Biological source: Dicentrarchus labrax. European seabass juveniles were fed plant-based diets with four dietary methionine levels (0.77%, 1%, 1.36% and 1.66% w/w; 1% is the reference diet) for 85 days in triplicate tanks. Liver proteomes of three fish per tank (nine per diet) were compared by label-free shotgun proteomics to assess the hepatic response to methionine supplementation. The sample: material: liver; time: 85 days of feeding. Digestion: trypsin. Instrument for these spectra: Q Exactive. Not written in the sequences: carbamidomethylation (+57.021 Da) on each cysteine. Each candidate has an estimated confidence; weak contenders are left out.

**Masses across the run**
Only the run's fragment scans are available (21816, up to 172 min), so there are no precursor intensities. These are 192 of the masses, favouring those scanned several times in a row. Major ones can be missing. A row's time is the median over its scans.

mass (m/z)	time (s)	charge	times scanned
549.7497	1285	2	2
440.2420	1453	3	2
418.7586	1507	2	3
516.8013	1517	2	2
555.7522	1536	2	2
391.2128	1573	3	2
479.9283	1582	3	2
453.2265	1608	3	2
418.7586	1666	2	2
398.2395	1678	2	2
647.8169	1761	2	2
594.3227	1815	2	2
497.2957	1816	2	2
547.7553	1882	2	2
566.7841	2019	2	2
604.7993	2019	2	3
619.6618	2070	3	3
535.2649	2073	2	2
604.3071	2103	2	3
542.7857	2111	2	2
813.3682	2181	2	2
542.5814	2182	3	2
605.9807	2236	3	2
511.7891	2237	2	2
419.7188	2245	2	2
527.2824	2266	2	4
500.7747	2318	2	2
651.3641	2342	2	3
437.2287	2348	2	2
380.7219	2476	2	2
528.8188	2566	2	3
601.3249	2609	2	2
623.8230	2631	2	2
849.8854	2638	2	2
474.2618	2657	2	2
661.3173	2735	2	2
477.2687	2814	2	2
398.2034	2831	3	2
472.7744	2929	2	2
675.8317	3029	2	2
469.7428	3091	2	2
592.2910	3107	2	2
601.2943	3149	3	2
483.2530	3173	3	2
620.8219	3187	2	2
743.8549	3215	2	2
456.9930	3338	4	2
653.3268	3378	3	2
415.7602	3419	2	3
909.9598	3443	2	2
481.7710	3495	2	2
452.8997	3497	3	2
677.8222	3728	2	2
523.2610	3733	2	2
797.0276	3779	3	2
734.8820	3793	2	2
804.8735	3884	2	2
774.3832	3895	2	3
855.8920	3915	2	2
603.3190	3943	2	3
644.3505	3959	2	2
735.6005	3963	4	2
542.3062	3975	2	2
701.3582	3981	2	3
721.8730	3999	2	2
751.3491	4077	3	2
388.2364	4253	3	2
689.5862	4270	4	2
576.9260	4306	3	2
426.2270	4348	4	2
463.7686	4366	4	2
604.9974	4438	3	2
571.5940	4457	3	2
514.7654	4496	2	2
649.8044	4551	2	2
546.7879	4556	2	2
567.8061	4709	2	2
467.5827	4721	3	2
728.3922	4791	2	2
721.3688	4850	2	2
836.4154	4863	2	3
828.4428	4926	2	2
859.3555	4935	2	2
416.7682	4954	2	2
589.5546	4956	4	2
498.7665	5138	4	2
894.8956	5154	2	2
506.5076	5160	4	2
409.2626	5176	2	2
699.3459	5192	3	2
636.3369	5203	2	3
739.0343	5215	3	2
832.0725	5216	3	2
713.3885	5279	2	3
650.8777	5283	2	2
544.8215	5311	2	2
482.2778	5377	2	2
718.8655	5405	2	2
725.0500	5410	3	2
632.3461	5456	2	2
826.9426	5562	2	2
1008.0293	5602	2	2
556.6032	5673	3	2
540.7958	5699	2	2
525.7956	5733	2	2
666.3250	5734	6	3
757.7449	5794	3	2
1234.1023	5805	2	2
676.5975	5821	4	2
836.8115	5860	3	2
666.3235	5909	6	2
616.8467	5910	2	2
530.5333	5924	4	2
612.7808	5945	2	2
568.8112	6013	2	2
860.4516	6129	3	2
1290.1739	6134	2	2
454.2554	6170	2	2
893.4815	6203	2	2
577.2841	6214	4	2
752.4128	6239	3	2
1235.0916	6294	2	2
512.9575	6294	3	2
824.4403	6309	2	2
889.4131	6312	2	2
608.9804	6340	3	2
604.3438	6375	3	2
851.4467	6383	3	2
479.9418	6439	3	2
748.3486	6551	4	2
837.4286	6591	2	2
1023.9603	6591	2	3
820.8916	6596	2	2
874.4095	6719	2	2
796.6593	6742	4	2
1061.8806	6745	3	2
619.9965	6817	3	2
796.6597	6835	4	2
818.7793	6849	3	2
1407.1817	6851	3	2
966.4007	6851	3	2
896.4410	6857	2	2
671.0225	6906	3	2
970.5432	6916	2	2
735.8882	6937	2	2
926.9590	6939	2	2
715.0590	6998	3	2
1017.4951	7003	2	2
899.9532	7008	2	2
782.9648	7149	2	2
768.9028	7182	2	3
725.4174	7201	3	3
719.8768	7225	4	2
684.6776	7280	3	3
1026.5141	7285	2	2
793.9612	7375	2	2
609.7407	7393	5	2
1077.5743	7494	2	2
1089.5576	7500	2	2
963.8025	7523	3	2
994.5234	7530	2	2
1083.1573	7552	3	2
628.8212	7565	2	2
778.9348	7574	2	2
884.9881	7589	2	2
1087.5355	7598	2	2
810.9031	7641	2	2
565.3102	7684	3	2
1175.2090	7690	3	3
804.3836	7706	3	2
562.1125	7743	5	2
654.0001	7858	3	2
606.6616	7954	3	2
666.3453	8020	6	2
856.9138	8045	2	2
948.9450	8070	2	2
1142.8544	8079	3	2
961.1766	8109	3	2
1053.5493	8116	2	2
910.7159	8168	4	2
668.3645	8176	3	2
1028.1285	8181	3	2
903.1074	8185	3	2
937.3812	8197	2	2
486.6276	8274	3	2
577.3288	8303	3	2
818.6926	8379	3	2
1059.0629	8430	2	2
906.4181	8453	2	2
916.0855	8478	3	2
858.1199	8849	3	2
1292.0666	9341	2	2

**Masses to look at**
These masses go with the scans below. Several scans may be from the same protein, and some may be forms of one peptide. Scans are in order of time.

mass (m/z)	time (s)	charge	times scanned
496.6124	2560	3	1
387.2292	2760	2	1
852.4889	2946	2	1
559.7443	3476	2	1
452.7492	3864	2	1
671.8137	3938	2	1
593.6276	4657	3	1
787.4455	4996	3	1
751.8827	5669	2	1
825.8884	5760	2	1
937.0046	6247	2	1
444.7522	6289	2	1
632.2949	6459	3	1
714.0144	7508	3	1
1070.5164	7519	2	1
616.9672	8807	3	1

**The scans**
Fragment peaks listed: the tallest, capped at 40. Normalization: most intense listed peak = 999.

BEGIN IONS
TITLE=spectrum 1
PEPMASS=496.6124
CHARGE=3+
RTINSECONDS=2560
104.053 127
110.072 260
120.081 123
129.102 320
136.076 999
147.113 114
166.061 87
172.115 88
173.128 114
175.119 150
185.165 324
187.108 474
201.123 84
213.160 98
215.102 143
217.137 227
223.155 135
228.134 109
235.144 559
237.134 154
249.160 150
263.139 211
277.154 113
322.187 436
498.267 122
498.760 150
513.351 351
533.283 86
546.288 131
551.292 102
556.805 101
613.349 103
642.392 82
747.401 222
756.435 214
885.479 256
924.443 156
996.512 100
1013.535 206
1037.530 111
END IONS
Match: VYLVQENEPLRK
Match confidence: 99%
Source protein: Glyceronephosphate O-acyltransferase 2 (gnpat2, A0A8P4GG48)
Fragment annotation:
y1 147.11
y4 513.35
y5 642.39
y6 756.44
y7 885.48
y8 1013.54
y9^2 556.81
y10^2 613.35
b2 263.14
y1-H2O 129.10
y8-NH3 996.51
y8-H2O^2 498.27
y8-NH3^2 498.76
a2 235.14
internal LV-CO 185.17
internal LV 213.16
internal VQ 228.13
internal YL-CO 249.16
internal YL 277.15
imm Y 136.08

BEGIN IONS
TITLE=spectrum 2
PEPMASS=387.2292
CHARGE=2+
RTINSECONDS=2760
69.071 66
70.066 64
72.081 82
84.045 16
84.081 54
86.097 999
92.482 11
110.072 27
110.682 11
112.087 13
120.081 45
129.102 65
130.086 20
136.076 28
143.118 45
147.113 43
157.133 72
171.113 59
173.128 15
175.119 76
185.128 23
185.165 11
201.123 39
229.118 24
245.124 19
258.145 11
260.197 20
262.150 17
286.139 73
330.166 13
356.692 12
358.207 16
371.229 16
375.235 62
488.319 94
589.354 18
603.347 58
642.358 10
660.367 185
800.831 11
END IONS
Match: IGDILSR
Match confidence: 98%
Source protein: Glyceronephosphate O-acyltransferase 2 (gnpat2, A0A8P4GG48)
Fragment annotation:
y1 175.12
y2 262.15
y3 375.24
y4 488.32
y5 603.35
y6 660.37
b2 171.11
b3 286.14
y2-NH3 245.12
y3-NH3 358.21
y6-H2O 642.36
a2 143.12
a3 258.15
internal LS-CO 173.13
internal LS 201.12
internal DI 229.12
imm L/I 86.10
imm R-NH3 112.09

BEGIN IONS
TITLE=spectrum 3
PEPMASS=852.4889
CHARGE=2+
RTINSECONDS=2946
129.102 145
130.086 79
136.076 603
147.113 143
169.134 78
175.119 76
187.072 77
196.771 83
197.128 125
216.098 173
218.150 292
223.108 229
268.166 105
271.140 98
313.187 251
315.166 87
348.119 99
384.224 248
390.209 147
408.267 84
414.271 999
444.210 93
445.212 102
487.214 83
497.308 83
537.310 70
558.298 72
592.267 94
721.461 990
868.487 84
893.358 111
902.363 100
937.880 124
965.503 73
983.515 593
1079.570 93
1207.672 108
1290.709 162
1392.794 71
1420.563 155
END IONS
Match: IAQALKENDPPIPVAK
Match confidence: 99%
Source protein: Protein disulfide-isomerase A4 (PDIA4, E6ZII6)
Fragment annotation:
y1 147.11
y2 218.15
y4 414.27
y7 721.46
y10 1079.57
y11 1207.67
b3 313.19
b4 384.22
b5 497.31
b8 868.49
b9 983.52
b12 1290.71
y1-H2O 129.10
y1-NH3 130.09
b9-H2O 965.50
internal PV-CO 169.13
internal PV 197.13
internal PVA 268.17
internal AQA 271.14
internal KEND 487.21
Likely interfering peptide: YSDAEIASSAHGGYSYGEDSDSGAR [z=3] - y1 175.12, y4 390.21, y6 592.27, y9 893.36, y14 1420.56

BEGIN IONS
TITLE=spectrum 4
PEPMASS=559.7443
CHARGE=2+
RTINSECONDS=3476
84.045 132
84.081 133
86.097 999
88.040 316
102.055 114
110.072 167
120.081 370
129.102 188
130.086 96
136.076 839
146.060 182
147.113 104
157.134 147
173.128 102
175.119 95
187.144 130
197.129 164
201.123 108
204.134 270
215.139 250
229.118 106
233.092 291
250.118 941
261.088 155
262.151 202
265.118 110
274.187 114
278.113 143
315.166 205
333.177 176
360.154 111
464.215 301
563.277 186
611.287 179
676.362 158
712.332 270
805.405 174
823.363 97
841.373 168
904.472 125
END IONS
Match: NYETFMEGK
Match confidence: 99%
Source protein: Protein disulfide-isomerase A4 (PDIA4, E6ZII6)
Fragment annotation:
y1 147.11
y2 204.13
y3 333.18
y4 464.22
y5 611.29
y6 712.33
y7 841.37
b2 278.11
y1-H2O 129.10
y1-NH3 130.09
y3-H2O 315.17
y7-H2O 823.36
b2-NH3 261.09
a2 250.12
imm E-H2O 84.05
imm K-NH3 84.08
imm E 102.06
imm F 120.08
imm Y 136.08

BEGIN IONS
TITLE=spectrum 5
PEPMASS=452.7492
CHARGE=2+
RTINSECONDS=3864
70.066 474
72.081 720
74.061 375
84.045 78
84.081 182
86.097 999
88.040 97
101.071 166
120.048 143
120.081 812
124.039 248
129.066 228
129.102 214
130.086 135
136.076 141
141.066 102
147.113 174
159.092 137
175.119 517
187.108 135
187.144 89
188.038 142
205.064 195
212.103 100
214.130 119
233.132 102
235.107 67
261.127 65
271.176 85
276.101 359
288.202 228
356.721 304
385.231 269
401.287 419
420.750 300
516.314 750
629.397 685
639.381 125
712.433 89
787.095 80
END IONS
Match: AGM[Oxidation]LDLLR
Match confidence: 99%
Source protein: Histamine N-methyltransferase (LOC127366064, A0A8C4NUR8)
Fragment annotation:
y1 175.12
y2 288.20
y3 401.29
y4 516.31
y5 629.40
b2 129.07
b3 276.10
y2-NH3 271.18
y6-CH4SO 712.43
b3-CH4SO 212.10
a2 101.07
precursor-CH4SO^2 420.75
internal GM[Oxidation] 205.06
internal M[Oxidation]L-CO 233.13
internal M[Oxidation]L 261.13
imm L/I 86.10
imm D 88.04

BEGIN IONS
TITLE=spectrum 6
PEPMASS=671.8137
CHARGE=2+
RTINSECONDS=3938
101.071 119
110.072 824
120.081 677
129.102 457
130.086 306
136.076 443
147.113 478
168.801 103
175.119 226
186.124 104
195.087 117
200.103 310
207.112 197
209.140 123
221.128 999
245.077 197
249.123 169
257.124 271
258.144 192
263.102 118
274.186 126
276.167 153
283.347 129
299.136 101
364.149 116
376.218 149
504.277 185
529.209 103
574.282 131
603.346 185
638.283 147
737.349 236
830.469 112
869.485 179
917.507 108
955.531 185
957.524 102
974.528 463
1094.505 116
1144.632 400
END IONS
Match: TFDEIVM[Oxidation]DTQK
Match confidence: 99%
Source protein: Protein disulfide-isomerase A4 (PDIA4, E6ZII6)
Fragment annotation:
y1 147.11
y3 376.22
y5 638.28
y6 737.35
y9 1094.51
b2 249.12
b3 364.15
y1-H2O 129.10
y1-NH3 130.09
y2-NH3 258.14
y5-CH4SO 574.28
a2 221.13
imm Q 101.07
imm F 120.08

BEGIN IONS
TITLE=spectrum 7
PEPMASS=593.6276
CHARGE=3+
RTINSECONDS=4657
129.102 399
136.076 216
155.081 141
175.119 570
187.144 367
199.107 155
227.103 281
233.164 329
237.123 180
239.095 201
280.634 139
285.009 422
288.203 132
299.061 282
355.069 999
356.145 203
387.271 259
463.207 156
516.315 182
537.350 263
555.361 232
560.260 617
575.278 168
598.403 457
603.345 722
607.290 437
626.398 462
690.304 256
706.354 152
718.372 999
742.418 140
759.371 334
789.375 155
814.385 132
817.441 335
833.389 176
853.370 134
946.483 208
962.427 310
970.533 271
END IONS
Match: KFAMEPEEVDSEVLR
Match confidence: 99%
Source protein: Protein disulfide-isomerase A4 (PDIA4, E6ZII6)
Fragment annotation:
y1 175.12
y2 288.20
y3 387.27
y4 516.32
y5 603.35
y6 718.37
y7 817.44
y8 946.48
b5 607.29
b7 833.39
b8 962.43
internal EPE 356.15

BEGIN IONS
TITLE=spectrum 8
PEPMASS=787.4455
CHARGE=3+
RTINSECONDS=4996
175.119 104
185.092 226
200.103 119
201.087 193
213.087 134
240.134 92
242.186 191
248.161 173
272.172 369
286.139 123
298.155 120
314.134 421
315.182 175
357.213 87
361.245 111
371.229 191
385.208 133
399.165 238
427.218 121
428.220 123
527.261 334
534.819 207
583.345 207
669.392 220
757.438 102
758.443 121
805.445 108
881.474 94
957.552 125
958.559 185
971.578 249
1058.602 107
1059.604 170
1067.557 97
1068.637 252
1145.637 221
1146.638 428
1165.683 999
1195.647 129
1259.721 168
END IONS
Match: IKEVAQPDWKPPPEATLVLTK
Match confidence: 99%
Source protein: Protein disulfide-isomerase A4 (PDIA4, E6ZII6)
Fragment annotation:
y2 248.16
y3 361.25
y9 971.58
y10 1068.64
y10^2 534.82
y11 1165.68
y11^2 583.35
b2 242.19
b3 371.23
b6 669.39
b8 881.47
b9 1067.56
b10 1195.65
internal KEV 357.21
internal PDW 399.17
internal PDWK 527.26

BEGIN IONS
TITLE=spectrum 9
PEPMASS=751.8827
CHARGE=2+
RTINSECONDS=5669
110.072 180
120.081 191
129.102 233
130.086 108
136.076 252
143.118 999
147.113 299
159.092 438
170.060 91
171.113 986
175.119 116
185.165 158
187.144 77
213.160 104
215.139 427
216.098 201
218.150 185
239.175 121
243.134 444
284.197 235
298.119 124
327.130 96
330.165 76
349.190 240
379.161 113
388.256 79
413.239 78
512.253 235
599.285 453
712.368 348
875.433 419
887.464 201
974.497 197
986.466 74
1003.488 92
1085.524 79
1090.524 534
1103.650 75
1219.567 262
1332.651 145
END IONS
Match: AVLESQYLSYMAK
Match confidence: 99%
Source protein: Glyceronephosphate O-acyltransferase 2 (gnpat2, A0A8P4GG48)
Fragment annotation:
y1 147.11
y2 218.15
y3 349.19
y4 512.25
y5 599.29
y6 712.37
y7 875.43
y8 1003.49
y9 1090.52
y10 1219.57
y11 1332.65
b2 171.11
b3 284.20
b4 413.24
y1-H2O 129.10
y1-NH3 130.09
y8-NH3 986.47
a2 143.12
internal VL-CO 185.17
internal VL 213.16
internal LE-CO 215.14
internal SQ 216.10
internal LE 243.13
internal LES 330.17
internal SQY 379.16
imm Y 136.08

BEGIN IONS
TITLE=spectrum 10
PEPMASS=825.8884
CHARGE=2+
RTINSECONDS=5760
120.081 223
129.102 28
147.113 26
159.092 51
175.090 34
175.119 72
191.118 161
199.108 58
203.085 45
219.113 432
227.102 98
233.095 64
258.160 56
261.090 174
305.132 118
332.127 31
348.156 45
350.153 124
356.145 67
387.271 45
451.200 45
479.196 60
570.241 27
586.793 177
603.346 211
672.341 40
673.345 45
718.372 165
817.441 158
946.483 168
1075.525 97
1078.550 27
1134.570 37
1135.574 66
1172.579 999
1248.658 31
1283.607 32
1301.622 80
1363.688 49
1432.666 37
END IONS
Against scan 7, this peptide measures about 128.10 Da lighter. Shared peaks include scan 7's y1, y3, y5, y6, y7 and y8. Shifted by that mass: scan 7's b5 to 479.20 (b4 here).
Match: FAMEPEEVDSEVLR
Match confidence: 99%
Source protein: Protein disulfide-isomerase A4 (PDIA4, E6ZII6)
Fragment annotation:
y1 175.12
y3 387.27
y5 603.35
y6 718.37
y7 817.44
y8 946.48
y9 1075.53
y10 1172.58
y10^2 586.79
y11 1301.62
y12 1432.67
b2 219.11
b3 350.15
b4 479.20
y11-H2O 1283.61
a2 191.12
a4 451.20
internal AM-CO 175.09
internal EP-CO 199.11
internal AM 203.09
internal EP 227.10
internal ME-CO 233.10
internal ME 261.09
internal AME 332.13
internal EPE 356.15
internal PEEVD 570.24
imm F 120.08

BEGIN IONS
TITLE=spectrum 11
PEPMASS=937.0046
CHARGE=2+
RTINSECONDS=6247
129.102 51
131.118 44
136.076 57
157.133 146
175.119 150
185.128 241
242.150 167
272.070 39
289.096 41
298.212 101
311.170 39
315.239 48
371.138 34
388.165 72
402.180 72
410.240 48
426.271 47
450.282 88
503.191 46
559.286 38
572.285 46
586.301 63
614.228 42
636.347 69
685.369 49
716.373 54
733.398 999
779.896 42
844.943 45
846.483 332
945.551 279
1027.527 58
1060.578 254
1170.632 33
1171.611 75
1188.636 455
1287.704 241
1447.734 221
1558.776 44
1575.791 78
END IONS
Match: AILQCVQDVLPGEFKR
Match confidence: 99%
Source protein: Histamine N-methyltransferase (LOC127366064, A0A8C4NUR8)
Fragment annotation:
y1 175.12
y3 450.28
y5 636.35
y6 733.40
y7 846.48
y8 945.55
y9 1060.58
y10 1188.64
y11 1287.70
y12 1447.73
y13 1575.79
y14^2 844.94
b2 185.13
b3 298.21
b4 426.27
b5 586.30
b6 685.37
b9 1027.53
y6-NH3 716.37
y10-H2O 1170.63
y10-NH3 1171.61
y13-NH3 1558.78
a2 157.13
internal LQ 242.15
internal QC 289.10
internal QCV 388.17
internal LQC 402.18
internal CVQD 503.19
internal PGEFK 559.29

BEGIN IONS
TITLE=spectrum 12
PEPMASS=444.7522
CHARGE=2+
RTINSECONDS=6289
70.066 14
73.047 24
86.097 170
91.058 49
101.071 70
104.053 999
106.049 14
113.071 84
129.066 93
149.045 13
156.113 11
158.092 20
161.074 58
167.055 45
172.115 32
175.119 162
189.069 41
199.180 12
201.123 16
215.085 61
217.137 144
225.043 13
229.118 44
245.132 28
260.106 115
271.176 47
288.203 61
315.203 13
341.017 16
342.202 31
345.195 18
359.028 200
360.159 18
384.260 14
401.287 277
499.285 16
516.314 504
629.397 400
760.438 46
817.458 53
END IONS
Against scan 5, the neutral mass is about 15.99 Da lighter. Shared peaks include that scan's b2, y1, y2, y3, y4 and y5. Moved by the same mass: scan 5's b3 to 260.11.
Match: AGMLDLLR
Match confidence: 99%
Source protein: Histamine N-methyltransferase (LOC127366064, A0A8C4NUR8)
Fragment annotation:
y1 175.12
y2 288.20
y3 401.29
y4 516.31
y5 629.40
y5^2 315.20
y6 760.44
y7 817.46
b2 129.07
b3 260.11
y1-NH3 158.09
y2-NH3 271.18
y3-NH3 384.26
y4-NH3 499.29
a2 101.07
internal GM-CO 161.07
internal GM 189.07
internal LD-CO 201.12
internal ML-CO 217.14
internal LD 229.12
internal ML 245.13
internal LDL 342.20
internal MLD 360.16
imm L/I 86.10
imm M 104.05

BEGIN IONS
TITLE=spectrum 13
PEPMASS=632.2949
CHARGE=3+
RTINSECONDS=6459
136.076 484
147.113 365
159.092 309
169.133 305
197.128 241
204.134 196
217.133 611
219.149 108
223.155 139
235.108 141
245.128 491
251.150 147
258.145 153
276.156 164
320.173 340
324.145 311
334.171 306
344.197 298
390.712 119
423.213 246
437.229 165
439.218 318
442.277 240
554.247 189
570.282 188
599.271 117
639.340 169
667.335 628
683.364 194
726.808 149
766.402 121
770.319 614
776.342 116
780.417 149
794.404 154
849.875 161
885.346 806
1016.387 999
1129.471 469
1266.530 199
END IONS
Match: VPFVWHIMN[Deamidated]SEDYEK
Match confidence: 99%
Source protein: Histamine N-methyltransferase (LOC127366064, A0A8C4NUR8)
Fragment annotation:
y1 147.11
y2 276.16
y3 439.22
y4 554.25
y6 770.32
y7 885.35
y8 1016.39
y9 1129.47
y10 1266.53
y11^2 726.81
y12^2 776.34
y13^2 849.88
y14^3 599.27
b2 197.13
b3 344.20
b6 766.40
y2-H2O 258.15
a2 169.13
internal PF-CO 217.13
internal HI-CO 223.16
internal PF 245.13
internal HI 251.15
internal WH 324.15
internal VWH 423.21
internal WHI 437.23
internal FVWH 570.28
internal PFVWH 667.34
internal PFVWHI 780.42
imm Y 136.08
imm W 159.09

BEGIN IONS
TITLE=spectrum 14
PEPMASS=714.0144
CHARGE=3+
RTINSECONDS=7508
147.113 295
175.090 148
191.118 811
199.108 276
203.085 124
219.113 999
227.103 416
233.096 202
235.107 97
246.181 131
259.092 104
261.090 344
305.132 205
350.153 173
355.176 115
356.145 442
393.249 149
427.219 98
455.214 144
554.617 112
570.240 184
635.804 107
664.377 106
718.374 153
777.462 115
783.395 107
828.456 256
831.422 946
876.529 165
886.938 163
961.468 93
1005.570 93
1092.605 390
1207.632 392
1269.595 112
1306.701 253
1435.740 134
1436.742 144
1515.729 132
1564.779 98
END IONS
Relative to scan 10, this peptide measures about 489.26 Da heavier. Shared peaks include that scan's b2 and b3. Shifted by that mass: scan 10's y1 to 664.38 (y5 here), y3 to 876.53 (y7 here), y5 to 1092.61 (y9 here), y6 to 1207.63 (y10 here), y7 to 1306.70 (y11 here).
Match: FAMEPEEVDSEVLRDFVK
Match confidence: 99%
Source protein: Protein disulfide-isomerase A4 (PDIA4, E6ZII6)
Fragment annotation:
y1 147.11
y2 246.18
y3 393.25
y5 664.38
y6 777.46
y7 876.53
y8 1005.57
y9 1092.61
y10 1207.63
y11 1306.70
y12 1435.74
y12^2 718.37
y13 1564.78
y14^2 831.42
y16^2 961.47
b2 219.11
b3 350.15
y15-H2O^2 886.94
a2 191.12
internal AM-CO 175.09
internal EP-CO 199.11
internal AM 203.09
internal EP 227.10
internal ME-CO 233.10
internal EE 259.09
internal ME 261.09
internal EPE 356.15
internal PEEV 455.21
internal PEEVD 570.24
y12 M+1 1436.74

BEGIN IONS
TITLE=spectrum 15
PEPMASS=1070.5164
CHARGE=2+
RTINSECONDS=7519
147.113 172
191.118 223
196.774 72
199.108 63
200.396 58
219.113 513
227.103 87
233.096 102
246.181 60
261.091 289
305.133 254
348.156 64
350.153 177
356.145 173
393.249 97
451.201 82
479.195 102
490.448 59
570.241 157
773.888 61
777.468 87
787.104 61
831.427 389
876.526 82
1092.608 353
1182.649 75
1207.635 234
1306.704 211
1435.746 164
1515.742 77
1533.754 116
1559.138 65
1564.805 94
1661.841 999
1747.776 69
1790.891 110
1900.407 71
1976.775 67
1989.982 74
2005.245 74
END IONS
Same neutral mass as scan 14, at another charge and at about the same time. Shared peaks include that scan's y6, y7, y9, y10, y11, y12, y13 and y14^2.
Match: FAMEPEEVDSEVLRDFVK
Match confidence: 99%
Source protein: Protein disulfide-isomerase A4 (PDIA4, E6ZII6)
Fragment annotation:
y1 147.11
y2 246.18
y3 393.25
y6 777.47
y7 876.53
y9 1092.61
y10 1207.64
y11 1306.70
y12 1435.75
y13 1564.81
y14 1661.84
y14^2 831.43
y15 1790.89
b2 219.11
b3 350.15
b4 479.20
b15 1747.78
y13-H2O^2 773.89
a2 191.12
a4 451.20
internal EP-CO 199.11
internal EP 227.10
internal ME-CO 233.10
internal ME 261.09
internal EPE 356.15
internal PEEVD 570.24

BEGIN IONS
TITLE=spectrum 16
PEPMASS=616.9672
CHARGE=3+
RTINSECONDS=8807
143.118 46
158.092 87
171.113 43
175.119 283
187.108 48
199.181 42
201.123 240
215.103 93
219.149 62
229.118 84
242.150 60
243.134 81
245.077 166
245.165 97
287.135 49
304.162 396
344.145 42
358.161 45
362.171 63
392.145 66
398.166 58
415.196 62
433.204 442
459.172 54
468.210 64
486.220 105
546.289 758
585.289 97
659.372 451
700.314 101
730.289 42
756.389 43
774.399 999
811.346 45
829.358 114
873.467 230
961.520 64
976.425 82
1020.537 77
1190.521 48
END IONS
Match: AGLEDVDEFVDILEER
Match confidence: 99%
Source protein: Glyceronephosphate O-acyltransferase 2 (gnpat2, A0A8P4GG48)
Fragment annotation:
y1 175.12
y2 304.16
y3 433.20
y4 546.29
y5 659.37
y6 774.40
y7 873.47
y8 1020.54
b3 242.15
b5 486.22
b6 585.29
b7 700.31
b8 829.36
b9 976.43
b11 1190.52
y1-NH3 158.09
y2-NH3 287.14
y3-H2O 415.20
y6-H2O 756.39
b5-H2O 468.21
b8-H2O 811.35
internal GL-CO 143.12
internal GL 171.11
internal DV-CO 187.11
internal DI-CO 201.12
internal DV 215.10
internal DI 229.12
internal LE 243.13
internal ED 245.08
internal EDV 344.15
internal LED 358.16
internal FVD 362.17
internal DEF 392.15
internal EDVD 459.17

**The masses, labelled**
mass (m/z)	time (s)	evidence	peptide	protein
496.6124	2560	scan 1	VYLVQENEPLRK	gnpat2
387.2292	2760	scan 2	IGDILSR	gnpat2
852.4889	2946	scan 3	IAQALKENDPPIPVAK	PDIA4
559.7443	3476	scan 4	NYETFMEGK	PDIA4
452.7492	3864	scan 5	AGM[Oxidation]LDLLR	Histamine N-methyltransferase (A0A8C4NUR8)
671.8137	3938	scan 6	TFDEIVM[Oxidation]DTQK	PDIA4
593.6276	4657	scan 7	KFAMEPEEVDSEVLR	PDIA4
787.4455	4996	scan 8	IKEVAQPDWKPPPEATLVLTK	PDIA4
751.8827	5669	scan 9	AVLESQYLSYMAK	gnpat2
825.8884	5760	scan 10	FAMEPEEVDSEVLR	PDIA4
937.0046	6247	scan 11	AILQCVQDVLPGEFKR	Histamine N-methyltransferase (A0A8C4NUR8)
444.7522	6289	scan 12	AGMLDLLR	Histamine N-methyltransferase (A0A8C4NUR8)
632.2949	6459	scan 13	VPFVWHIMN[Deamidated]SEDYEK	Histamine N-methyltransferase (A0A8C4NUR8)
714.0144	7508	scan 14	FAMEPEEVDSEVLRDFVK	PDIA4
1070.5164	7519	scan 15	FAMEPEEVDSEVLRDFVK	PDIA4
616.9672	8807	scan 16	AGLEDVDEFVDILEER	gnpat2

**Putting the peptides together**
- Scans 1, 2, 9 and 16: 4 peptides of Glyceronephosphate O-acyltransferase 2 (gnpat2, A0A8P4GG48). These scans cover residues 11-26, 58-70, 443-454 and 657-663 of its 678 residues.
- Scans 3, 4, 6, 7, 8, 10, 14 and 15: 7 peptides of Protein disulfide-isomerase A4 (PDIA4, E6ZII6). These scans cover residues 69-77, 102-117, 162-182, 483-501 and 532-542 of its 643 residues.
- Scans 5, 11, 12 and 13: 3 peptides of Histamine N-methyltransferase (LOC127366064, A0A8C4NUR8). These scans cover residues 30-45, 110-124 and 259-266 of its 290 residues.